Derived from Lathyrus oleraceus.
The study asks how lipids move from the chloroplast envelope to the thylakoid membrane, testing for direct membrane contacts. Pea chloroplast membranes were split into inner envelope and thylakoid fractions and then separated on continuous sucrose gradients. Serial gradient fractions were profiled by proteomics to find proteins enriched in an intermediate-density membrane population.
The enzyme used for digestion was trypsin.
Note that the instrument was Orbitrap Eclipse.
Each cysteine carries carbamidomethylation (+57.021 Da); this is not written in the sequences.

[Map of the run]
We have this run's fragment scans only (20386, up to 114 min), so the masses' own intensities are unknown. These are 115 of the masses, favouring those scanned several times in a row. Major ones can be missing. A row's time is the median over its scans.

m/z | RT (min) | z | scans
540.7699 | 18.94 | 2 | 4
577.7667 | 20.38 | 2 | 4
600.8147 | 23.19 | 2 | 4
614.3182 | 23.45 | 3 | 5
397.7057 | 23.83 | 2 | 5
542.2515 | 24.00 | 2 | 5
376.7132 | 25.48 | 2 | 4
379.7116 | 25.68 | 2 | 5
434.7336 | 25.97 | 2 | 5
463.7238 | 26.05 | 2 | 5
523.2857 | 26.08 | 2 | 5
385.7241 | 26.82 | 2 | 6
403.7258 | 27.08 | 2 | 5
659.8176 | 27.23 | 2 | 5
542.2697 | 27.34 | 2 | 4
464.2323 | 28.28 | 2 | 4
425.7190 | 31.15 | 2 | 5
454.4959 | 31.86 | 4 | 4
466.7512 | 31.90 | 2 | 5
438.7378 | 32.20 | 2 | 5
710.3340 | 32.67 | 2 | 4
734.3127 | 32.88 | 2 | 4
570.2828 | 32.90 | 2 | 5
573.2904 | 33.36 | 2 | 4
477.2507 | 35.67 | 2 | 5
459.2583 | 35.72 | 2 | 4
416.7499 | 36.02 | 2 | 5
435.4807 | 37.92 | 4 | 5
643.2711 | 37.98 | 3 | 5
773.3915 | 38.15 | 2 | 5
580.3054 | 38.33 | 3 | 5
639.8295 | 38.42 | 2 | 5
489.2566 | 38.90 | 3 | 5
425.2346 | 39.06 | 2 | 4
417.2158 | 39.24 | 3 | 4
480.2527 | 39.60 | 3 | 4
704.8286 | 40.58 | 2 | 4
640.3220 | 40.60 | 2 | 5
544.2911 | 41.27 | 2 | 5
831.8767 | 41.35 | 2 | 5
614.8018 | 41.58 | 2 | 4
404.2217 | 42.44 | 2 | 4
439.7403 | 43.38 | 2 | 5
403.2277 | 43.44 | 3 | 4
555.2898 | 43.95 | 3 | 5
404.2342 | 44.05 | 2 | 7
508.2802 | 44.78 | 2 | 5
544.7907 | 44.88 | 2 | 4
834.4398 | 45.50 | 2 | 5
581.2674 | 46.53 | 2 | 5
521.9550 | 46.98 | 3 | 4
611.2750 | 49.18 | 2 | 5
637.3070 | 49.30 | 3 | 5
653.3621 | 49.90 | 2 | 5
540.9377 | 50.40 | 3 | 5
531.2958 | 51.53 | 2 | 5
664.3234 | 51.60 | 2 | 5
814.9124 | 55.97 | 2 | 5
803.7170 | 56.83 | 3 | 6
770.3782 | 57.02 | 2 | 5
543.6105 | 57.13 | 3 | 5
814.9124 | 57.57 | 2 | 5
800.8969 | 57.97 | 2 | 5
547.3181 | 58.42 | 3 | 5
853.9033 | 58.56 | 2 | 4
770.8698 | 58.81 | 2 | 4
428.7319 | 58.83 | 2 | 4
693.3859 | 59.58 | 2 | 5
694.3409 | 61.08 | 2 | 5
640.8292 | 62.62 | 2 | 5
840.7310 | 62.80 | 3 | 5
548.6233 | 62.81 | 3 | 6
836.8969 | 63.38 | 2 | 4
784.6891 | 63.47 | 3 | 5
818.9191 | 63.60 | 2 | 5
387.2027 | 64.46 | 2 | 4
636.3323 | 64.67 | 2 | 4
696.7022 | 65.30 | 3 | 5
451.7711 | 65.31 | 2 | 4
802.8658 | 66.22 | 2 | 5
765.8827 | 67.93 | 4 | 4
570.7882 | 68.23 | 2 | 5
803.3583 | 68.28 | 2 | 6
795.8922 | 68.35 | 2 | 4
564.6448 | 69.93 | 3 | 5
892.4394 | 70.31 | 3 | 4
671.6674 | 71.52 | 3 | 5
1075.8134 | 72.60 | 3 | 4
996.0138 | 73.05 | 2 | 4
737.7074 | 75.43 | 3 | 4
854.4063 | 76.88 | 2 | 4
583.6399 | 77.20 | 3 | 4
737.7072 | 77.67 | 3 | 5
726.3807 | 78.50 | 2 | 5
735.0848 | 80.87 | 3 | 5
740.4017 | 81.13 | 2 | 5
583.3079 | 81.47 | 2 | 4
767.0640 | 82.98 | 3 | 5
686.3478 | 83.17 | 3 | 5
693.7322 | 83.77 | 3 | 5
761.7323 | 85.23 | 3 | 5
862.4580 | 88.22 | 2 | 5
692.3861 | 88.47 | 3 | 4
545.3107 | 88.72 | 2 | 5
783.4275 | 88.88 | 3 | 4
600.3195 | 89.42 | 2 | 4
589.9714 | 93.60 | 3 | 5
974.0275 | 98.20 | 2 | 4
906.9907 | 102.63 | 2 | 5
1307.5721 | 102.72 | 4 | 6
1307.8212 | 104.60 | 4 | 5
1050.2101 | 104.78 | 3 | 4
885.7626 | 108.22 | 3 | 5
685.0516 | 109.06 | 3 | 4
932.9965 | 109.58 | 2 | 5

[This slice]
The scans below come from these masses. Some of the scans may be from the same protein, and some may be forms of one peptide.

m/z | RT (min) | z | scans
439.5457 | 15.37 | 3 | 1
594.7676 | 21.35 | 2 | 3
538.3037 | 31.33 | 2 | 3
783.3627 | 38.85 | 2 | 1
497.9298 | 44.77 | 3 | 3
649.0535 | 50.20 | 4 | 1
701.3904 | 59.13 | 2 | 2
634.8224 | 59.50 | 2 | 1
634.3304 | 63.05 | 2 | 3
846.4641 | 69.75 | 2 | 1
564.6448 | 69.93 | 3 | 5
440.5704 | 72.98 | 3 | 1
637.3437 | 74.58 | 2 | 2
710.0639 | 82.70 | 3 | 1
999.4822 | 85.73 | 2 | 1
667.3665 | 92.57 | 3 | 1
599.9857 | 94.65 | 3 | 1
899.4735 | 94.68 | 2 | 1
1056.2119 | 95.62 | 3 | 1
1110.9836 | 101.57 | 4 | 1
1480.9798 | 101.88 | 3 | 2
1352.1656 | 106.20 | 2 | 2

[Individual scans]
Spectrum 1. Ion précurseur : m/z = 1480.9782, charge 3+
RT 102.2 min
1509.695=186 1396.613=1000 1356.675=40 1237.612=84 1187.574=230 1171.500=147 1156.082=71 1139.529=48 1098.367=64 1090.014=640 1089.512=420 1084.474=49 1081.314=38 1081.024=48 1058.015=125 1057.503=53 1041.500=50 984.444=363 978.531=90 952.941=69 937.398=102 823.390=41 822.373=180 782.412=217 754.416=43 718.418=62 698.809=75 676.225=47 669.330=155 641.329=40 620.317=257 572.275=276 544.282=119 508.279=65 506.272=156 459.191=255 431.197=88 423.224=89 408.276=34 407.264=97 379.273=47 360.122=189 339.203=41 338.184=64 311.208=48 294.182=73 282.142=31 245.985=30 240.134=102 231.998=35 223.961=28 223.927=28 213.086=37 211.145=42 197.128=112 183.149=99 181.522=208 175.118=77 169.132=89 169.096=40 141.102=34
Leading candidate: NGENDYM[Oxidation]EEDEENGSPAAVPVPLPDM[Oxidation]VLPQSFDSDNPAYR
Confidence in the match: 0.90
Competing matches: none
From: AIG1-type G domain-containing protein (KIW84_071688, A0A9D4VKW4)
Identified fragments: 175.118 y1, 338.184 y2, 506.272 y4, 620.317 y5, 822.373 y7, 937.398 y8, 1084.474 y9, 1171.500 y10, 1396.613 y12, 698.809 y12++, 1509.695 y13, 984.444 y17++, 1089.512 y19++, 1187.574 y21++, 1356.675 y25++, 1098.367 b9, 676.225 b6-NH3, 141.102 internal-PA-CO, 169.096 internal-PA, 169.132 internal-VP-CO, 183.149 internal-PL-CO, 197.128 internal-VP, 211.145 internal-PL, 213.086 internal-PD, 240.134 internal-PAA, 294.182 internal-PVP, 339.203 internal-LPQ, 360.122 internal-PDM[Oxidation], 407.264 internal-PVPL, 423.224 internal-PLPD, 459.191 internal-PDM[Oxidation]V, 572.275 internal-PDM[Oxidation]VL, 669.330 internal-PLPDM[Oxidation]V, 1090.014 y19++ 13C

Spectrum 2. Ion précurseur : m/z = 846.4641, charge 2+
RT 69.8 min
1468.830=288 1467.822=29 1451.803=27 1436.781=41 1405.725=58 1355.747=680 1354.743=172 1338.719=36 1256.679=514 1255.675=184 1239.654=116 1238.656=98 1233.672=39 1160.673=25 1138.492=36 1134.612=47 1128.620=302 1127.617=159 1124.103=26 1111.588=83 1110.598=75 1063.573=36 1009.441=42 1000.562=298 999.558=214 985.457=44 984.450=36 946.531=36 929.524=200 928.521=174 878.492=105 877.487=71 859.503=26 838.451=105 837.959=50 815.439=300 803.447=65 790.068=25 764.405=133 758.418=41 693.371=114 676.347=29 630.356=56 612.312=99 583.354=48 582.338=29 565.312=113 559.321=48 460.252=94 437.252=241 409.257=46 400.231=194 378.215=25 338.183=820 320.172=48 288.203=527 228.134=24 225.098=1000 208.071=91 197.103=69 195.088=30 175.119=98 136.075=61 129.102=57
Leading candidate: SHIVQQAIGQAVGDLR
Confidence in the match: 0.99
Competing matches: none
From: AIG1-type G domain-containing protein (KIW84_071688, A0A9D4VKW4)
Identified fragments: 175.119 y1, 288.203 y2, 460.252 y4, 559.321 y5, 630.356 y6, 758.418 y7, 815.439 y8, 928.521 y9, 999.558 y10, 1127.617 y11, 1255.675 y12, 1354.743 y13, 1467.822 y14, 225.098 b2, 338.183 b3, 437.252 b4, 565.312 b5, 693.371 b6, 764.405 b7, 877.487 b8, 1110.598 y11-NH3, 1238.656 y12-NH3, 320.172 b3-H2O, 676.347 b6-NH3, 197.103 a2, 409.257 a4, 228.134 internal-VQ, 929.524 y9 13C, 1239.654 y12-NH3 13C

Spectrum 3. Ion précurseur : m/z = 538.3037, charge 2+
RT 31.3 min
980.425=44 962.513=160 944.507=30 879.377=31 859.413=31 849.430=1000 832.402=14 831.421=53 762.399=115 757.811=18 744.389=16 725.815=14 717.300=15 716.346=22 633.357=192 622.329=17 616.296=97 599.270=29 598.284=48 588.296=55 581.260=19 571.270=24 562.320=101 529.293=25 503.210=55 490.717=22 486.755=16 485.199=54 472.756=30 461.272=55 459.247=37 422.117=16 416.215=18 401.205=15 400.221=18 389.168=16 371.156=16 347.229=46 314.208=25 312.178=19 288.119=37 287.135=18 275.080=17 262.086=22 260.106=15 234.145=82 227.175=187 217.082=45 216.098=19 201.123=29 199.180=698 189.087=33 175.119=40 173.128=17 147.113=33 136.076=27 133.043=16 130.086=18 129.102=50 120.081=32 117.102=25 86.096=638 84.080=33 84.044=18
Leading candidate: ILSEATNISK
Confidence in the match: 0.99
Competing matches: none
From: AIG1-type G domain-containing protein (KIW84_071688, A0A9D4VKW4)
Identified fragments: 147.113 y1, 234.145 y2, 347.229 y3, 461.272 y4, 562.320 y5, 633.357 y6, 762.399 y7, 849.430 y8, 962.513 y9, 227.175 b2, 314.208 b3, 129.102 y1-H2O, 130.086 y1-NH3, 744.389 y7-H2O, 831.421 y8-H2O, 832.402 y8-NH3, 416.215 y8-H2O++, 944.507 y9-H2O, 472.756 y9-H2O++, 199.180 a2, 529.293 p-H2O++, 173.128 internal-LS-CO, 189.087 internal-SE-CO, 201.123 internal-LS, 216.098 internal-TN, 217.082 internal-SE, 287.135 internal-ATN, 288.119 internal-SEA, 389.168 internal-SEAT, 400.221 internal-ATNI, 401.205 internal-LSEA, 84.044 immonium E-H2O, 84.080 immonium K-NH3, 86.096 immonium L/I

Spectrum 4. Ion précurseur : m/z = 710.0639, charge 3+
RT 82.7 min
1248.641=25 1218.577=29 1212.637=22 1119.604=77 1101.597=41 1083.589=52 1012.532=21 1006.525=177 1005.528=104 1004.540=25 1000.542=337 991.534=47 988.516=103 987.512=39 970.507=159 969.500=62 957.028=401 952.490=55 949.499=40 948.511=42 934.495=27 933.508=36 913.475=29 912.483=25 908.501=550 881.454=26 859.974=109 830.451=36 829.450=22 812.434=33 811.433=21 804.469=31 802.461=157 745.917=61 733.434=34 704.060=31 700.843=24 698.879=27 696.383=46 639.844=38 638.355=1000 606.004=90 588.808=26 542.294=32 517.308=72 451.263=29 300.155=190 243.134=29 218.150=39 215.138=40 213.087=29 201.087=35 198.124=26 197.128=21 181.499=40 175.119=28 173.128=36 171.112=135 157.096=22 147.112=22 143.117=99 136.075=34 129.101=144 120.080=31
Leading candidate: KSPPDIVLYVDRLDLQTR
Confidence in the match: 0.99
Competing matches: none
From: AIG1-type G domain-containing protein (KIW84_071688, A0A9D4VKW4)
Identified fragments: 175.119 y1, 517.308 y4, 451.263 y7++, 639.844 y10++, 696.383 y11++, 745.917 y12++, 802.461 y13++, 859.974 y14++, 908.501 y15++, 606.004 y15+++, 957.028 y16++, 1000.542 y17++, 157.096 b3++, 638.355 b6, 948.511 y16-NH3++, 991.534 y17-H2O++, 198.124 b2-H2O, 704.060 p-H2O+++, 213.087 internal-PD, 136.075 immonium Y

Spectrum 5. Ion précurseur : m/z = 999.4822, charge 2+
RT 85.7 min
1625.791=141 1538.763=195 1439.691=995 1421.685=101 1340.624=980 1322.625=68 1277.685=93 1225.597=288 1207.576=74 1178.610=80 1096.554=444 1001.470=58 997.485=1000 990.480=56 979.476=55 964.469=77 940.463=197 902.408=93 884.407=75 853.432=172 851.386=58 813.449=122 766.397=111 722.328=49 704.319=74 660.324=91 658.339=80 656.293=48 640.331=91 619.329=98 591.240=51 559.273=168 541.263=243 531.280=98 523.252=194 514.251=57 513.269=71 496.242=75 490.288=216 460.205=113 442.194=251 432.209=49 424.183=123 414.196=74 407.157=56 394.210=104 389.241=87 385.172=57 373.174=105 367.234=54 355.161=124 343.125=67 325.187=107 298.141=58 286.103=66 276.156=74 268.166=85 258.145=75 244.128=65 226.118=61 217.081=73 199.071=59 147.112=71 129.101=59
Leading candidate: VGSESVVDEVGSSFETIEK
Confidence in the match: 0.99
Competing matches: none
From: AIG1-type G domain-containing protein (KIW84_071688, A0A9D4VKW4)
Identified fragments: 147.112 y1, 276.156 y2, 389.241 y3, 490.288 y4, 619.329 y5, 766.397 y6, 853.432 y7, 940.463 y8, 997.485 y9, 1096.554 y10, 1225.597 y11, 1340.624 y12, 1439.691 y13, 1538.763 y14, 1625.791 y15, 244.128 b3, 373.174 b4, 460.205 b5, 559.273 b6, 658.339 b7, 902.408 b9, 258.145 y2-H2O, 979.476 y9-H2O, 1207.576 y11-H2O, 1421.685 y13-H2O, 226.118 b3-H2O, 355.161 b4-H2O, 442.194 b5-H2O, 541.263 b6-H2O, 640.331 b7-H2O, 884.407 b9-H2O, 129.101 a2, 432.209 a5, 531.280 a6, 990.480 p-H2O++, 199.071 internal-SE-H2O, 217.081 internal-SE

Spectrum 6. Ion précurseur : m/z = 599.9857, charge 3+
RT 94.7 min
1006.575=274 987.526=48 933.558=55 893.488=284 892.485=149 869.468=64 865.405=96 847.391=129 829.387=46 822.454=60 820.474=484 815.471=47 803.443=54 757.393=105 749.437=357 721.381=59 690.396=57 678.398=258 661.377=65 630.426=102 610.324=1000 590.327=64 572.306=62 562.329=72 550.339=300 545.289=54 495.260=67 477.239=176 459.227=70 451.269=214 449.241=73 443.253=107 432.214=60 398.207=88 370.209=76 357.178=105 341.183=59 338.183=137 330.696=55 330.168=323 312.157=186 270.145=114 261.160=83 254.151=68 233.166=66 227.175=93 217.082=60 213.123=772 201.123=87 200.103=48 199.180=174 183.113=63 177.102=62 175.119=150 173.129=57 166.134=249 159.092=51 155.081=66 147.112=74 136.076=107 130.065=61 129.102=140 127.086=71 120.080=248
Leading candidate: LGFTTEESIAAQVLYR
Confidence in the match: 0.99
Competing matches: none
From: AIG1-type G domain-containing protein (KIW84_071688, A0A9D4VKW4)
Identified fragments: 175.119 y1, 338.183 y2, 451.269 y3, 550.339 y4, 678.398 y5, 749.437 y6, 820.474 y7, 933.558 y8, 865.405 b8, 661.377 y5-NH3, 803.443 y7-NH3, 847.391 b8-H2O, 370.209 internal-AAQV, 120.080 immonium F, 136.076 immonium Y
Likely interfering peptide: ISELFPGVSGPP (2+), giving 201.123 b2, 213.123 y2, 270.145 y3, 330.168 b3, 357.178 y4, 443.253 b4, 590.327 b5, 610.324 y7, 757.393 y8, 987.526 b10

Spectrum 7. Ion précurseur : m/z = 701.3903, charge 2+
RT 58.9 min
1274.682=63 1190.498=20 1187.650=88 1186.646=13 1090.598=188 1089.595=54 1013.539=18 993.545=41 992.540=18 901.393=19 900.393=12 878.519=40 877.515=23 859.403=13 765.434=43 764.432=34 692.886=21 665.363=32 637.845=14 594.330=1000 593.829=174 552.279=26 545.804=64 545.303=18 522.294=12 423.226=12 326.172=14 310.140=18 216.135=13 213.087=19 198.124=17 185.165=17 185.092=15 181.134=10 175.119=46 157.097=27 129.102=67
Compared with scan 4, the neutral mass is about 726.40 Da lighter. Recurring here: that scan's y1. Shifted by that mass, divided by the ion's charge: that scan's y15++ to 545.303 (y9++ here), y16++ to 593.829 (y10++ here).
Leading candidate: KSPPDIVLYVDR
Confidence in the match: 0.99
Competing matches: none
From: AIG1-type G domain-containing protein (KIW84_071688, A0A9D4VKW4)
Identified fragments: 175.119 y1, 552.279 y4, 665.363 y5, 764.432 y6, 877.515 y7, 992.540 y8, 1089.595 y9, 545.303 y9++, 1186.646 y10, 593.829 y10++, 216.135 b2, 198.124 b2-H2O, 310.140 internal-PPD, 326.172 internal-PDI, 423.226 internal-PPDI, 522.294 internal-PPDIV

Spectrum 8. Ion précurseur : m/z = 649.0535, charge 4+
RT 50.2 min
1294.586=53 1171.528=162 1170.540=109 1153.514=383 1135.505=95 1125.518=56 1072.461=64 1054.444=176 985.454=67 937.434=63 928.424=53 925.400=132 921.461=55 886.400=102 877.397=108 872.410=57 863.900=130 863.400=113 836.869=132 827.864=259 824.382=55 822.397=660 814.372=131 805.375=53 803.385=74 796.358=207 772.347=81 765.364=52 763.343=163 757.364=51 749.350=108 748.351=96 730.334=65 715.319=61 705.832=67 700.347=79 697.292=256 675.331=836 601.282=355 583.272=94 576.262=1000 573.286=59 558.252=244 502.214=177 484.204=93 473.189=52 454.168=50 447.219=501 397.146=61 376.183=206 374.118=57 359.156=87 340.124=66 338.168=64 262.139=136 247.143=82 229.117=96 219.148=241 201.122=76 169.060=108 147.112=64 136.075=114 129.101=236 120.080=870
Leading candidate: EGGGGGGKDVEEVKEDEVFVEANDK
Confidence in the match: 0.99
Competing matches: none
From: AIG1-type G domain-containing protein (KIW84_071688, A0A9D4VKW4)
Identified fragments: 147.112 y1, 262.139 y2, 376.183 y3, 447.219 y4, 576.262 y5, 675.331 y6, 338.168 y6++, 822.397 y7, 921.461 y8, 583.272 y10++, 1294.586 y11, 814.372 b10, 1072.461 b12, 1171.528 b13, 772.347 b16++, 836.869 b17++, 558.252 b17+++, 886.400 b18++, 129.101 y1-H2O, 359.156 y3-NH3, 805.375 y7-NH3, 169.060 b2-H2O, 340.124 b5-H2O, 397.146 b6-H2O, 454.168 b7-H2O, 697.292 b9-H2O, 796.358 b10-H2O, 925.400 b11-H2O, 1054.444 b12-H2O, 1153.514 b13-H2O, 705.832 b15-H2O++, 763.343 b16-H2O++, 827.864 b17-H2O++, 877.397 b18-H2O++, 201.122 internal-VE-CO, 219.148 internal-VF-CO, 229.117 internal-VE, 247.143 internal-VF, 374.118 internal-EDE, 473.189 internal-DVEE, 502.214 internal-KEDE, 120.080 immonium F

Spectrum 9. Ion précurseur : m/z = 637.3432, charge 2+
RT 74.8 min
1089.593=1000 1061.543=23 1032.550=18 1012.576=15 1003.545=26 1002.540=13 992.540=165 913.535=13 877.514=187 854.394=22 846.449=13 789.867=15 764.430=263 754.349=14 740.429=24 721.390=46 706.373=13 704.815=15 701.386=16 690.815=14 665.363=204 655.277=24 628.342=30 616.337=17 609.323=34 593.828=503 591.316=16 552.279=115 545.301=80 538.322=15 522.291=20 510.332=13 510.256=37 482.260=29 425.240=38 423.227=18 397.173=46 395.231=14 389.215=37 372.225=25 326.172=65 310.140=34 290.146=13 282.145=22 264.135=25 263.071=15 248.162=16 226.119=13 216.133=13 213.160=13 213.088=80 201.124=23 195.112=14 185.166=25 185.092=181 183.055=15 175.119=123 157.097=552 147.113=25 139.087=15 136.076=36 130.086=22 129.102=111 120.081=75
Against scan 7, this peptide measures about 128.09 Da lighter. The peaks in common include that scan's y4, y5, y6, y7, y8, y9, y9++ and y10++.
Leading candidate: SPPDIVLYVDR
Confidence in the match: 0.99
Competing matches: none
From: AIG1-type G domain-containing protein (KIW84_071688, A0A9D4VKW4)
Identified fragments: 175.119 y1, 290.146 y2, 389.215 y3, 552.279 y4, 665.363 y5, 764.430 y6, 877.514 y7, 992.540 y8, 1089.593 y9, 545.301 y9++, 593.828 y10++, 185.092 b2, 282.145 b3, 397.173 b4, 510.256 b5, 609.323 b6, 264.135 b3-H2O, 591.316 b6-H2O, 157.097 a2, 482.260 a5, 628.342 p-H2O++, 185.166 internal-IV-CO, 195.112 internal-PP, 213.088 internal-PD, 213.160 internal-IV, 310.140 internal-PPD, 326.172 internal-PDI, 423.227 internal-PPDI, 425.240 internal-PDIV, 522.291 internal-PPDIV, 538.322 internal-PDIVL, 701.386 internal-PDIVLY, 136.076 immonium Y

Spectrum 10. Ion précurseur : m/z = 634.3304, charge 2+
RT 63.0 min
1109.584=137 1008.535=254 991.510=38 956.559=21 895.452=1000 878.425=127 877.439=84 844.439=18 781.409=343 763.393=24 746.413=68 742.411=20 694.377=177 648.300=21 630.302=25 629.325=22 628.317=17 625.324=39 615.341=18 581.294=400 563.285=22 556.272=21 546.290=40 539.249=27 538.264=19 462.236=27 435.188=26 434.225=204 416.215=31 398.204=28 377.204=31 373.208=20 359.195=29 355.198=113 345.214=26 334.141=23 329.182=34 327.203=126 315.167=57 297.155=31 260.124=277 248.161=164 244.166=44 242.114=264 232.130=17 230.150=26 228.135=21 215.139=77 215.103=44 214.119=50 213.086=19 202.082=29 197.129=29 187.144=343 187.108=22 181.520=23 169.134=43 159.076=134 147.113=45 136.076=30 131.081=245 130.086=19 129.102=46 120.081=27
Leading candidate: SATINSIFGETK
Confidence in the match: 0.99
Competing matches: none
From: AIG1-type G domain-containing protein (KIW84_071688, A0A9D4VKW4)
Identified fragments: 147.113 y1, 248.161 y2, 377.204 y3, 434.225 y4, 581.294 y5, 694.377 y6, 781.409 y7, 895.452 y8, 1008.535 y9, 1109.584 y10, 159.076 b2, 260.124 b3, 373.208 b4, 129.102 y1-H2O, 130.086 y1-NH3, 230.150 y2-H2O, 359.195 y3-H2O, 416.215 y4-H2O, 563.285 y5-H2O, 763.393 y7-H2O, 877.439 y8-H2O, 878.425 y8-NH3, 991.510 y9-NH3, 546.290 y10-H2O++, 242.114 b3-H2O, 355.198 b4-H2O, 556.272 b6-H2O, 131.081 a2, 232.130 a3, 345.214 a4, 625.324 p-H2O++, 187.144 internal-TI-CO, 197.129 internal-TI-H2O, 202.082 internal-NS, 215.139 internal-TI, 228.135 internal-IN, 297.155 internal-INS-H2O, 315.167 internal-INS, 329.182 internal-TIN, 334.141 internal-FGE, 435.188 internal-FGET, 462.236 internal-NSIF, 120.081 immonium F

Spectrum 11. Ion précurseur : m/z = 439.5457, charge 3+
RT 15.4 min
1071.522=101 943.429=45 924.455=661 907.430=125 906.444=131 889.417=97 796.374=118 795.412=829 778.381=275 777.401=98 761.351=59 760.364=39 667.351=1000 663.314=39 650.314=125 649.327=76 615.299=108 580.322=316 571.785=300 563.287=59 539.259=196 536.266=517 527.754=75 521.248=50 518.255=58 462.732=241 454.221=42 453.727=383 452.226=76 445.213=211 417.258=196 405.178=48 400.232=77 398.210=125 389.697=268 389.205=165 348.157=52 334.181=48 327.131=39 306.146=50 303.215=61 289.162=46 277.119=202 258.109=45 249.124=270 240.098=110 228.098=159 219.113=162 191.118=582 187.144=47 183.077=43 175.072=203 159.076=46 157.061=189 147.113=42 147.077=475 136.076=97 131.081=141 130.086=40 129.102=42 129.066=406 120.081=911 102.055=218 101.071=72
Leading candidate: SSAFEQSYNRK
Confidence in the match: 0.99
Competing matches: none
From: AIG1-type G domain-containing protein (KIW84_071688, A0A9D4VKW4)
Identified fragments: 147.113 y1, 303.215 y2, 417.258 y3, 580.322 y4, 667.351 y5, 334.181 y5++, 795.412 y6, 398.210 y6++, 924.455 y7, 462.732 y7++, 1071.522 y8, 536.266 y8++, 571.785 y9++, 615.299 y10++, 175.072 b2, 129.102 y1-H2O, 130.086 y1-NH3, 400.232 y3-NH3, 777.401 y6-H2O, 778.381 y6-NH3, 389.205 y6-H2O++, 389.697 y6-NH3++, 906.444 y7-H2O, 907.430 y7-NH3, 453.727 y7-H2O++, 454.221 y7-NH3++, 527.754 y8-NH3++, 157.061 b2-H2O, 228.098 b3-H2O, 147.077 a2, 131.081 internal-SA-CO, 159.076 internal-SA, 191.118 internal-AF-CO, 219.113 internal-AF, 240.098 internal-EQ-H2O, 249.124 internal-FE-CO, 258.109 internal-EQ, 277.119 internal-FE, 306.146 internal-SAF, 348.157 internal-AFE, 405.178 internal-FEQ, 521.248 internal-SYNR, 101.071 immonium Q, 102.055 immonium E, 120.081 immonium F, 136.076 immonium Y

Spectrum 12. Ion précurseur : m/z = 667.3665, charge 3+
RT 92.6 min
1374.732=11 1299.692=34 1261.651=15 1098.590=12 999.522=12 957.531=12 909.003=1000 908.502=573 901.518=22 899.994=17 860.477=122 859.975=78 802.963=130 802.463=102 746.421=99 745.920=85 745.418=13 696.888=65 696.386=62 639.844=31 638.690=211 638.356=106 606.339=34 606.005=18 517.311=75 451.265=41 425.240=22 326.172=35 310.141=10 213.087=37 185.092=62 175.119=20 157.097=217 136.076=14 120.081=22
Compared with scan 4, this peptide measures about 128.09 Da lighter. Shared peaks include that scan's y7++, y10++, y11++, y12++, y13++, y14++, y15++ and y15+++.
Leading candidate: SPPDIVLYVDRLDLQTR
Confidence in the match: 0.99
Competing matches: none
From: AIG1-type G domain-containing protein (KIW84_071688, A0A9D4VKW4)
Identified fragments: 175.119 y1, 517.311 y4, 745.418 y6, 901.518 y7, 451.265 y7++, 639.844 y10++, 696.386 y11++, 745.920 y12++, 802.463 y13++, 859.975 y14++, 908.502 y15++, 606.005 y15+++, 638.356 y16+++, 185.092 b2, 999.522 y8-NH3, 1098.590 y9-NH3, 1261.651 y10-NH3, 1374.732 y11-NH3, 899.994 y15-NH3++, 157.097 a2, 213.087 internal-PD, 310.141 internal-PPD, 326.172 internal-PDI, 425.240 internal-PDIV, 136.076 immonium Y, 606.339 y15+++ 13C, 638.690 y16+++ 13C, 696.888 y11++ 13C, 746.421 y12++ 13C, 802.963 y13++ 13C, 860.477 y14++ 13C, 909.003 y15++ 13C

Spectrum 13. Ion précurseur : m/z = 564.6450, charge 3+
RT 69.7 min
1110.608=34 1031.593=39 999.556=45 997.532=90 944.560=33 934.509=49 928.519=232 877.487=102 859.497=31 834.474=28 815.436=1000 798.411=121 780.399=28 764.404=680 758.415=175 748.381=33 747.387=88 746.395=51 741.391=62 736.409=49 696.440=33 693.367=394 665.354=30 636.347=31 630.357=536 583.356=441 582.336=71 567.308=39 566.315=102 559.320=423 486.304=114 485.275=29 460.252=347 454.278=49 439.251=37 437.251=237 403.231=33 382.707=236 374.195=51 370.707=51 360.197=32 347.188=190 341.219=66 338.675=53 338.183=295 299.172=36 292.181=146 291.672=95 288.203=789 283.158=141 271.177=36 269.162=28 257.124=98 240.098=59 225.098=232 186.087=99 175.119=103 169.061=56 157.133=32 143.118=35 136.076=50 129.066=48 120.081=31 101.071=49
Same neutral mass as scan 2, at another charge and at about the same time. The peaks in common include that scan's y2, y4, y5, y6, y7, y8, y9 and y10.
Leading candidate: SHIVQQAIGQAVGDLR
Confidence in the match: 0.99
Competing matches: none
From: AIG1-type G domain-containing protein (KIW84_071688, A0A9D4VKW4)
Identified fragments: 175.119 y1, 288.203 y2, 403.231 y3, 460.252 y4, 559.320 y5, 630.357 y6, 758.415 y7, 815.436 y8, 928.519 y9, 999.556 y10, 225.098 b2, 338.183 b3, 437.251 b4, 283.158 b5++, 693.367 b6, 347.188 b6++, 764.404 b7, 382.707 b7++, 877.487 b8, 439.251 b8++, 934.509 b9, 567.308 b11++, 271.177 y2-NH3, 741.391 y7-NH3, 370.707 y7-H2O++, 798.411 y8-NH3, 338.675 b6-NH3++, 746.395 b7-H2O, 374.195 b7-NH3++, 636.347 b13-H2O++, 736.409 a7, 186.087 internal-GQ, 257.124 internal-QQ, 299.172 internal-IGQ, 341.219 internal-IVQ, 101.071 immonium Q
Likely interfering peptide: KKFETLSYLPPLTR (3+), giving 486.304 y4, 583.356 y5, 696.440 y6, 834.474 b7, 997.532 b8

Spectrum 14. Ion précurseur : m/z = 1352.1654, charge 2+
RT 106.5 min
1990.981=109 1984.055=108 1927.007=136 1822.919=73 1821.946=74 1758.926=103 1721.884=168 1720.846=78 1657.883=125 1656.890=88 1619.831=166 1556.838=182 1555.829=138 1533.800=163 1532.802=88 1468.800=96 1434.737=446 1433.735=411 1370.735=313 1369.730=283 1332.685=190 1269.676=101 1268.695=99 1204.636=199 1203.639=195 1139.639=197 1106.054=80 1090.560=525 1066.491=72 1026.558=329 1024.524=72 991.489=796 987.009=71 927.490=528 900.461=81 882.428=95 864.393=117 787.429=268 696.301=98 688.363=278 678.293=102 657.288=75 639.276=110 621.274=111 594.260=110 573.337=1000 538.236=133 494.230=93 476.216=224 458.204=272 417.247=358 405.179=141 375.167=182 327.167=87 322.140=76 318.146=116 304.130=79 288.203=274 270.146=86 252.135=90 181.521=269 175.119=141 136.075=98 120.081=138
Leading candidate: TSFSAYGPATTSVTEIVGM[Oxidation]VDGVEIR
Confidence in the match: 0.99
Competing matches: none
From: AIG1-type G domain-containing protein (KIW84_071688, A0A9D4VKW4)
Identified fragments: 175.119 y1, 288.203 y2, 417.247 y3, 573.337 y5, 688.363 y6, 787.429 y7, 991.489 y9, 1090.560 y10, 1203.639 y11, 1332.685 y12, 1433.735 y13, 1532.802 y14, 1619.831 y15, 1821.946 y17, 494.230 b5, 657.288 b6, 927.490 y9-CH4SO, 1026.558 y10-CH4SO, 1139.639 y11-CH4SO, 1369.730 y13-CH4SO, 1468.800 y14-CH4SO, 1555.829 y15-CH4SO, 1656.890 y16-CH4SO, 987.009 y19-NH3++, 318.146 b3-H2O, 405.179 b4-H2O, 476.216 b5-H2O, 639.276 b6-H2O, 696.301 b7-H2O, 864.393 b9-H2O, 1066.491 b11-H2O, 252.135 internal-PAT-H2O, 270.146 internal-PAT, 304.130 internal-VGM[Oxidation], 322.140 internal-SFS, 327.167 internal-GPAT, 120.081 immonium F, 136.075 immonium Y, 1204.636 y11 13C, 1370.735 y13-CH4SO 13C, 1434.737 y13 13C, 1533.800 y14 13C, 1556.838 y15-CH4SO 13C, 1657.883 y16-CH4SO 13C

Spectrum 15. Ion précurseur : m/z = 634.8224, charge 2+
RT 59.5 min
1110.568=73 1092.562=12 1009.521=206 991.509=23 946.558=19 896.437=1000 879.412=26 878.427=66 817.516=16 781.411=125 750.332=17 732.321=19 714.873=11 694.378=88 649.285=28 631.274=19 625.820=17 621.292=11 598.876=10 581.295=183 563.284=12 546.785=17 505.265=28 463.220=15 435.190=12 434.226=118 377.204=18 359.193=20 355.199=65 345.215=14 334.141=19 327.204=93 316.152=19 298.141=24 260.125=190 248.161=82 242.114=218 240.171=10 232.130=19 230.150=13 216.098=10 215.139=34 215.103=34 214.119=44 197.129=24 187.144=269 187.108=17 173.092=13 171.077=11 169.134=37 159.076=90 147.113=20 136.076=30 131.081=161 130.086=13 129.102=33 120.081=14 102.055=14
Against scan 10, the neutral mass is about 0.98 Da heavier. Shared peaks include scan 10's b3, y1, y2, y3, y4, y5, y6 and y7. Moved by the same mass: scan 10's y8 to 896.437, y9 to 1009.521, y10 to 1110.568.
Leading candidate: SATIN[Deamidated]SIFGETK
Confidence in the match: 0.99
Competing matches: none
From: AIG1-type G domain-containing protein (KIW84_071688, A0A9D4VKW4)
Identified fragments: 147.113 y1, 248.161 y2, 377.204 y3, 434.226 y4, 581.295 y5, 694.378 y6, 781.411 y7, 896.437 y8, 1009.521 y9, 505.265 y9++, 1110.568 y10, 159.076 b2, 260.125 b3, 129.102 y1-H2O, 130.086 y1-NH3, 230.150 y2-H2O, 359.193 y3-H2O, 563.284 y5-H2O, 878.427 y8-H2O, 879.412 y8-NH3, 991.509 y9-H2O, 1092.562 y10-H2O, 546.785 y10-H2O++, 242.114 b3-H2O, 355.199 b4-H2O, 131.081 a2, 232.130 a3, 625.820 p-H2O++, 173.092 internal-AT, 187.144 internal-TI-CO, 197.129 internal-TI-H2O, 215.139 internal-TI, 298.141 internal-IN[Deamidated]S-H2O, 316.152 internal-IN[Deamidated]S, 334.141 internal-FGE, 435.190 internal-FGET, 463.220 internal-N[Deamidated]SIF, 102.055 immonium E, 120.081 immonium F

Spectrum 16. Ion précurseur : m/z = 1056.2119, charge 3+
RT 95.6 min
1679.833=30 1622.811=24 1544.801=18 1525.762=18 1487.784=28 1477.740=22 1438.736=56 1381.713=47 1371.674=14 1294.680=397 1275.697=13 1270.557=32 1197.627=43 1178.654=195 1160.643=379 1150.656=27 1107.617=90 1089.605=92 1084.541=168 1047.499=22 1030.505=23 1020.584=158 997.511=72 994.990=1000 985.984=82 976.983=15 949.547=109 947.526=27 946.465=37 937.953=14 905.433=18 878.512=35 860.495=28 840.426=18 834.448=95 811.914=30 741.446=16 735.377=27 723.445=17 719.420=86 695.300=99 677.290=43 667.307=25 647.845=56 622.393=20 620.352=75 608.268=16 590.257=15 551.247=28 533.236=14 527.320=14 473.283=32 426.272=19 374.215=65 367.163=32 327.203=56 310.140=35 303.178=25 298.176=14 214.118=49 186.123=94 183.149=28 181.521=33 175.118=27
Leading candidate: NVIVTLTHAASAPPDGPSGSPLSYDVFVAQR
Confidence in the match: 0.99
Competing matches: none
From: AIG1-type G domain-containing protein (KIW84_071688, A0A9D4VKW4)
Identified fragments: 175.118 y1, 303.178 y2, 374.215 y3, 473.283 y4, 620.352 y5, 719.420 y6, 834.448 y7, 997.511 y8, 1084.541 y9, 1197.627 y10, 1294.680 y11, 647.845 y11++, 1381.713 y12, 1438.736 y13, 1525.762 y14, 1622.811 y15, 811.914 y15++, 1679.833 y16, 840.426 y16++, 946.465 y18++, 994.990 y19++, 1030.505 y20++, 214.118 b2, 327.203 b3, 426.272 b4, 527.320 b5, 741.446 b7, 878.512 b8, 949.547 b9, 1020.584 b10, 1107.617 b11, 1178.654 b12, 1275.697 b13, 1487.784 b15, 1544.801 b16, 937.953 y18-NH3++, 985.984 y19-H2O++, 622.393 b6-H2O, 723.445 b7-H2O, 860.495 b8-H2O, 1089.605 b11-H2O, 1160.643 b12-H2O, 976.983 b21-NH3++, 186.123 a2, 1150.656 a12, 298.176 internal-SPL, 310.140 internal-PPD, 367.163 internal-PPDG, 551.247 internal-PPDGPS

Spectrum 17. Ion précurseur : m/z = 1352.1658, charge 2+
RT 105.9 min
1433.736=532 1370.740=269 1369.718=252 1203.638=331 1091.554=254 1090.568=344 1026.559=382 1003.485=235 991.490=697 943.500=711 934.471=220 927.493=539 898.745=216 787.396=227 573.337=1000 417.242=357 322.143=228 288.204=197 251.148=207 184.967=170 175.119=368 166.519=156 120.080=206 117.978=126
The same precursor as scan 14. Shared peaks include that scan's y1, y2, y3, y5, y9, y10, y11 and y13.
Leading candidate: TSFSAYGPATTSVTEIVGM[Oxidation]VDGVEIR
Confidence in the match: 0.90
Competing matches: none
From: AIG1-type G domain-containing protein (KIW84_071688, A0A9D4VKW4)
Identified fragments: 175.119 y1, 288.204 y2, 417.242 y3, 573.337 y5, 934.471 y8, 991.490 y9, 1090.568 y10, 1203.638 y11, 1433.736 y13, 927.493 y9-CH4SO, 1026.559 y10-CH4SO, 322.143 internal-SFS, 120.080 immonium F

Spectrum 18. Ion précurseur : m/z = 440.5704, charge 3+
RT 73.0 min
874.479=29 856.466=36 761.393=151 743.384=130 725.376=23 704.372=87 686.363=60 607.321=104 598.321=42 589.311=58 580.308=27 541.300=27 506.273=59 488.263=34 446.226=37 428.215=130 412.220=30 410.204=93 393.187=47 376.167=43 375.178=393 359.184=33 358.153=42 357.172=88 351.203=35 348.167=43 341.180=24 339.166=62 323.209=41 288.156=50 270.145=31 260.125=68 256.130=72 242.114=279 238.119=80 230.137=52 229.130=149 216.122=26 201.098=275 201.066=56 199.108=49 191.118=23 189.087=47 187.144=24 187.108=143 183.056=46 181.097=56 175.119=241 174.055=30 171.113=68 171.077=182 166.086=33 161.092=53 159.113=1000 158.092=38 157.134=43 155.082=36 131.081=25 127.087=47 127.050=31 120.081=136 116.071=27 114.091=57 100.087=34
Leading candidate: SVTSALGPTIW[Dioxidation]R
Confidence in the match: 0.90
Competing matches: none
From: AIG1-type G domain-containing protein (KIW84_071688, A0A9D4VKW4)
Identified fragments: 175.119 y1, 393.187 y2, 506.273 y3, 607.321 y4, 704.372 y5, 761.393 y6, 874.479 y7, 187.108 b2, 288.156 b3, 446.226 b5, 158.092 y1-NH3, 375.178 y2-H2O, 488.263 y3-H2O, 589.311 y4-H2O, 686.363 y5-H2O, 743.384 y6-H2O, 856.466 y7-H2O, 270.145 b3-H2O, 428.215 b5-H2O, 541.300 b6-H2O, 598.321 b7-H2O, 159.113 a2, 127.087 internal-GP-CO, 155.082 internal-GP, 161.092 internal-TS-CO, 171.077 internal-TS-H2O, 171.113 internal-LG, 181.097 internal-PT-H2O, 189.087 internal-TS, 199.108 internal-PT, 238.119 internal-GPT-H2O, 242.114 internal-TSA-H2O, 256.130 internal-GPT, 260.125 internal-TSA

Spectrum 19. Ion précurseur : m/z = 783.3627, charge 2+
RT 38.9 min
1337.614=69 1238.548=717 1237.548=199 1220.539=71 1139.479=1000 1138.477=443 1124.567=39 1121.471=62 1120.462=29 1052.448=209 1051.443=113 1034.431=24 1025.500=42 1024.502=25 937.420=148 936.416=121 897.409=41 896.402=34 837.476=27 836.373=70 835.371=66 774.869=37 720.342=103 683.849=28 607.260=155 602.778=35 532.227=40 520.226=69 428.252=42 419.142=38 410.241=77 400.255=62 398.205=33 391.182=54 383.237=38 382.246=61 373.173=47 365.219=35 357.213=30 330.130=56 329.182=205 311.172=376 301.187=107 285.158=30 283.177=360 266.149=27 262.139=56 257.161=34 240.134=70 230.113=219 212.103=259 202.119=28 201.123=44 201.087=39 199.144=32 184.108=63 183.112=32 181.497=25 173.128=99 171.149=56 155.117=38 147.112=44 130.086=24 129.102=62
Leading candidate: AGTVVSDTDLSEEDK
Confidence in the match: 0.99
Competing matches: none
From: AIG1-type G domain-containing protein (KIW84_071688, A0A9D4VKW4)
Identified fragments: 147.112 y1, 262.139 y2, 391.182 y3, 520.226 y4, 607.260 y5, 720.342 y6, 835.371 y7, 936.416 y8, 1051.443 y9, 1138.477 y10, 1237.548 y11, 230.113 b3, 329.182 b4, 428.252 b5, 129.102 y1-H2O, 130.086 y1-NH3, 373.173 y3-H2O, 1120.462 y10-H2O, 212.103 b3-H2O, 311.172 b4-H2O, 410.241 b5-H2O, 202.119 a3, 301.187 a4, 400.255 a5, 171.149 internal-VV-CO, 173.128 internal-TV-CO, 183.112 internal-TV-H2O, 199.144 internal-VV, 201.123 internal-TV, 357.213 internal-GTVV, 419.142 internal-SDTD, 836.373 y7 13C

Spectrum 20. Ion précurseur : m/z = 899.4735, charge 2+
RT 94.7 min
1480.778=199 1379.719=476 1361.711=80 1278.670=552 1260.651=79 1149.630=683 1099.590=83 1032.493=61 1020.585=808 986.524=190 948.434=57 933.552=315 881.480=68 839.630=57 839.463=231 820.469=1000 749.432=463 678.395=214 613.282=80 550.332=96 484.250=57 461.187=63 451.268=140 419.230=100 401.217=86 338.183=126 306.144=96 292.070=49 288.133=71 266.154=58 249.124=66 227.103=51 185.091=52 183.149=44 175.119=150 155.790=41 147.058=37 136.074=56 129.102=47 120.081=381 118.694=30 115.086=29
The same neutral mass as scan 6, in a different charge state and at about the same time. Shared peaks include that scan's y1, y2, y3, y4, y5, y6, y7 and y8.
Leading candidate: LGFTTEESIAAQVLYR
Confidence in the match: 0.99
Competing matches: none
From: AIG1-type G domain-containing protein (KIW84_071688, A0A9D4VKW4)
Identified fragments: 175.119 y1, 338.183 y2, 451.268 y3, 550.332 y4, 678.395 y5, 749.432 y6, 820.469 y7, 933.552 y8, 1020.585 y9, 1149.630 y10, 1278.670 y11, 1379.719 y12, 1480.778 y13, 419.230 b4, 1260.651 y11-H2O, 1361.711 y12-H2O, 401.217 b4-H2O, 249.124 internal-FT, 288.133 internal-GFT-H2O, 306.144 internal-GFT, 461.187 internal-TTEE, 120.081 immonium F, 136.074 immonium Y

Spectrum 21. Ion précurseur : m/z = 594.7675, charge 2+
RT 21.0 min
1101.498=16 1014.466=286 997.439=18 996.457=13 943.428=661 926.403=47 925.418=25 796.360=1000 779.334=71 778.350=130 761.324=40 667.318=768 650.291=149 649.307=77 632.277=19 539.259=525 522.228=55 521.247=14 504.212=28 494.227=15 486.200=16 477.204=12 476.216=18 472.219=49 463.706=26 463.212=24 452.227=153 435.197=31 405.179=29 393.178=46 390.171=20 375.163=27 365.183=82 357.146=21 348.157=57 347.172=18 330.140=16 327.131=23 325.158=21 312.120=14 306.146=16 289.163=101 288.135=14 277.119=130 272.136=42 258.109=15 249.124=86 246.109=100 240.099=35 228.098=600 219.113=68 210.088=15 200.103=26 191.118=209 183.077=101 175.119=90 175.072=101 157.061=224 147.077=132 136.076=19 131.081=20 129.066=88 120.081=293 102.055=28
Against scan 11, this peptide measures about 128.09 Da lighter. Recurring here: scan 11's b2. Shifted by that mass: scan 11's y2 to 175.119 (y1 here), y3 to 289.163 (y2 here), y4 to 452.227 (y3 here), y5 to 539.259 (y4 here), y6 to 667.318 (y5 here).
Leading candidate: SSAFEQSYNR
Confidence in the match: 0.99
Competing matches: none
From: AIG1-type G domain-containing protein (KIW84_071688, A0A9D4VKW4)
Identified fragments: 175.119 y1, 289.163 y2, 452.227 y3, 539.259 y4, 667.318 y5, 796.360 y6, 943.428 y7, 472.219 y7++, 1014.466 y8, 1101.498 y9, 175.072 b2, 246.109 b3, 393.178 b4, 272.136 y2-NH3, 435.197 y3-NH3, 521.247 y4-H2O, 649.307 y5-H2O, 325.158 y5-H2O++, 778.350 y6-H2O, 779.334 y6-NH3, 390.171 y6-NH3++, 925.418 y7-H2O, 926.403 y7-NH3, 463.212 y7-H2O++, 463.706 y7-NH3++, 996.457 y8-H2O, 997.439 y8-NH3, 157.061 b2-H2O, 228.098 b3-H2O, 375.163 b4-H2O, 504.212 b5-H2O, 147.077 a2, 365.183 a4, 191.118 internal-AF-CO, 219.113 internal-AF, 240.099 internal-EQ-H2O, 249.124 internal-FE-CO, 258.109 internal-EQ, 277.119 internal-FE, 288.135 internal-SAF-H2O, 306.146 internal-SAF, 348.157 internal-AFE, 405.179 internal-FEQ, 476.216 internal-AFEQ, 102.055 immonium E, 120.081 immonium F, 136.076 immonium Y

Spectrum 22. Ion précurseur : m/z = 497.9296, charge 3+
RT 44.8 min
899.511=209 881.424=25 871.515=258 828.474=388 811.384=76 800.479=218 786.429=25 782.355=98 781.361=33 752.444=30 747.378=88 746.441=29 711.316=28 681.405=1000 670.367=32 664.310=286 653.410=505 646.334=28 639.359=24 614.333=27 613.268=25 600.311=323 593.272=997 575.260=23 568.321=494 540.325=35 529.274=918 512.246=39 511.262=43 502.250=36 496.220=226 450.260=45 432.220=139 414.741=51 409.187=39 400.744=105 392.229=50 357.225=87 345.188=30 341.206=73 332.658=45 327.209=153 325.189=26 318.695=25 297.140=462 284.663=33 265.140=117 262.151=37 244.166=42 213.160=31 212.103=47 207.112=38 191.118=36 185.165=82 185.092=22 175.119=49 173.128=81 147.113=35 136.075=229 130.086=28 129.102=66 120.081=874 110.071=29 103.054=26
Leading candidate: SIRPNLFAPSM[Oxidation]SR
Confidence in the match: 0.99
Competing matches: none
From: AIG1-type G domain-containing protein (KIW84_071688, A0A9D4VKW4)
Identified fragments: 175.119 y1, 262.151 y2, 409.187 y3, 496.220 y4, 593.272 y5, 297.140 y5++, 664.310 y6, 332.658 y6++, 811.384 y7, 646.334 y11++, 357.225 b3, 568.321 b5, 284.663 b5++, 681.405 b6, 341.206 b6++, 828.474 b7, 414.741 b7++, 899.511 b8, 450.260 b8++, 345.188 y3-CH4SO, 432.220 y4-CH4SO, 529.274 y5-CH4SO, 575.260 y5-H2O, 265.140 y5-CH4SO++, 600.311 y6-CH4SO, 747.378 y7-CH4SO, 614.333 y11-CH4SO++, 173.128 a2, 540.325 a5, 653.410 a6, 800.479 a7, 871.515 a8, 185.092 internal-PS, 212.103 internal-PN, 325.189 internal-PNL, 120.081 immonium F

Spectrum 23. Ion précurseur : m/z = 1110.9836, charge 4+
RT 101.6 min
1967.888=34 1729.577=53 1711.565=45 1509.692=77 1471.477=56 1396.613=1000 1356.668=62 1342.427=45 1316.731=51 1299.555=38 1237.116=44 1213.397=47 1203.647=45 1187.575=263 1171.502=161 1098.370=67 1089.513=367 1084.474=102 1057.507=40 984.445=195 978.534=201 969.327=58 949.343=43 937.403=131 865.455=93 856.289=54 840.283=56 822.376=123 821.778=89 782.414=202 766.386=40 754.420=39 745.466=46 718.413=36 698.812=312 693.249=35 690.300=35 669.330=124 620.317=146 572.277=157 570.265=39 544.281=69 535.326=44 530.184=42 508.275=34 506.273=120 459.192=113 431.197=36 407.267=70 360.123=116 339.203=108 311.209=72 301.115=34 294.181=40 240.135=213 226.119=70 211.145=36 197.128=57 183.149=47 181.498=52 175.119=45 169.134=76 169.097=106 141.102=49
Same neutral mass as scan 1, in a different charge state. Recurring here: scan 1's y10, y12, y12++, y13, y17++, y19++, y21++ and y25++.
Leading candidate: NGENDYM[Oxidation]EEDEENGSPAAVPVPLPDM[Oxidation]VLPQSFDSDNPAYR
Confidence in the match: 0.99
Competing matches: none
From: AIG1-type G domain-containing protein (KIW84_071688, A0A9D4VKW4)
Identified fragments: 175.119 y1, 506.273 y4, 620.317 y5, 822.376 y7, 937.403 y8, 1084.474 y9, 1171.502 y10, 1299.555 y11, 1396.613 y12, 698.812 y12++, 1509.692 y13, 1967.888 y17, 984.445 y17++, 1089.513 y19++, 1187.575 y21++, 1237.116 y22++, 1356.668 y25++, 301.115 b3, 530.184 b5, 693.249 b6, 840.283 b7, 969.327 b8, 1098.370 b9, 1213.397 b10, 1342.427 b11, 1471.477 b12, 1729.577 b15, 690.300 y12-NH3++, 1711.565 b15-H2O, 141.102 internal-PA-CO, 169.097 internal-PA, 169.134 internal-VP-CO, 183.149 internal-PL-CO, 197.128 internal-VP, 211.145 internal-PL, 226.119 internal-PQ, 240.135 internal-PAA, 294.181 internal-PVP, 339.203 internal-LPQ, 360.123 internal-PDM[Oxidation], 407.267 internal-PVPL, 459.192 internal-PDM[Oxidation]V, 535.326 internal-PAAVPV, 572.277 internal-PDM[Oxidation]VL, 669.330 internal-PLPDM[Oxidation]V

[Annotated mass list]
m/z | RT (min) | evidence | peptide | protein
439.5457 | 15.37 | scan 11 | SSAFEQSYNRK | AIG1-type G domain-containing protein (A0A9D4VKW4)
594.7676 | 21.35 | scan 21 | SSAFEQSYNR | AIG1-type G domain-containing protein (A0A9D4VKW4)
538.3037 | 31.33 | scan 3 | ILSEATNISK | AIG1-type G domain-containing protein (A0A9D4VKW4)
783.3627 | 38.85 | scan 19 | AGTVVSDTDLSEEDK | AIG1-type G domain-containing protein (A0A9D4VKW4)
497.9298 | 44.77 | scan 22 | SIRPNLFAPSM[Oxidation]SR | AIG1-type G domain-containing protein (A0A9D4VKW4)
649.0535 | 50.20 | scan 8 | EGGGGGGKDVEEVKEDEVFVEANDK | AIG1-type G domain-containing protein (A0A9D4VKW4)
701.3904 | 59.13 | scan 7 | KSPPDIVLYVDR | AIG1-type G domain-containing protein (A0A9D4VKW4)
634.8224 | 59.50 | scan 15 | SATIN[Deamidated]SIFGETK | AIG1-type G domain-containing protein (A0A9D4VKW4)
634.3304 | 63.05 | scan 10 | SATINSIFGETK | AIG1-type G domain-containing protein (A0A9D4VKW4)
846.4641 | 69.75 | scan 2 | SHIVQQAIGQAVGDLR | AIG1-type G domain-containing protein (A0A9D4VKW4)
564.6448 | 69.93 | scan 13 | SHIVQQAIGQAVGDLR | AIG1-type G domain-containing protein (A0A9D4VKW4)
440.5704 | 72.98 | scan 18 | SVTSALGPTIW[Dioxidation]R | AIG1-type G domain-containing protein (A0A9D4VKW4)
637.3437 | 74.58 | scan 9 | SPPDIVLYVDR | AIG1-type G domain-containing protein (A0A9D4VKW4)
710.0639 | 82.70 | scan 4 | KSPPDIVLYVDRLDLQTR | AIG1-type G domain-containing protein (A0A9D4VKW4)
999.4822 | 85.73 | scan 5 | VGSESVVDEVGSSFETIEK | AIG1-type G domain-containing protein (A0A9D4VKW4)
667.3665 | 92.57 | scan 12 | SPPDIVLYVDRLDLQTR | AIG1-type G domain-containing protein (A0A9D4VKW4)
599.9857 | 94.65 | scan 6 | LGFTTEESIAAQVLYR | AIG1-type G domain-containing protein (A0A9D4VKW4)
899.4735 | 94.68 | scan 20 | LGFTTEESIAAQVLYR | AIG1-type G domain-containing protein (A0A9D4VKW4)
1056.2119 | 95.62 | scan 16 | NVIVTLTHAASAPPDGPSGSPLSYDVFVAQR | AIG1-type G domain-containing protein (A0A9D4VKW4)
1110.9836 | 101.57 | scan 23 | NGENDYM[Oxidation]EEDEENGSPAAVPVPLPDM[Oxidation]VLPQSFDSDNPAYR | AIG1-type G domain-containing protein (A0A9D4VKW4)
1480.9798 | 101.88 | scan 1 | NGENDYM[Oxidation]EEDEENGSPAAVPVPLPDM[Oxidation]VLPQSFDSDNPAYR | AIG1-type G domain-containing protein (A0A9D4VKW4)
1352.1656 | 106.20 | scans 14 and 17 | TSFSAYGPATTSVTEIVGM[Oxidation]VDGVEIR | AIG1-type G domain-containing protein (A0A9D4VKW4)

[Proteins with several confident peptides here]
- Scans 1, 2, 3, 4, 5, 6, 7, 8, 9, 10, 11, 12, 13, 14, 15, 16, 17, 18, 19, 20, 21, 22 and 23: 18 peptides of AIG1-type G domain-containing protein (KIW84_071688, A0A9D4VKW4). These scans cover residues 99-123, 246-264, 728-755, 775-790, 840-877, 886-896, 907-924, 934-992, 1040-1049 and 1172-1211 of its 1467 residues.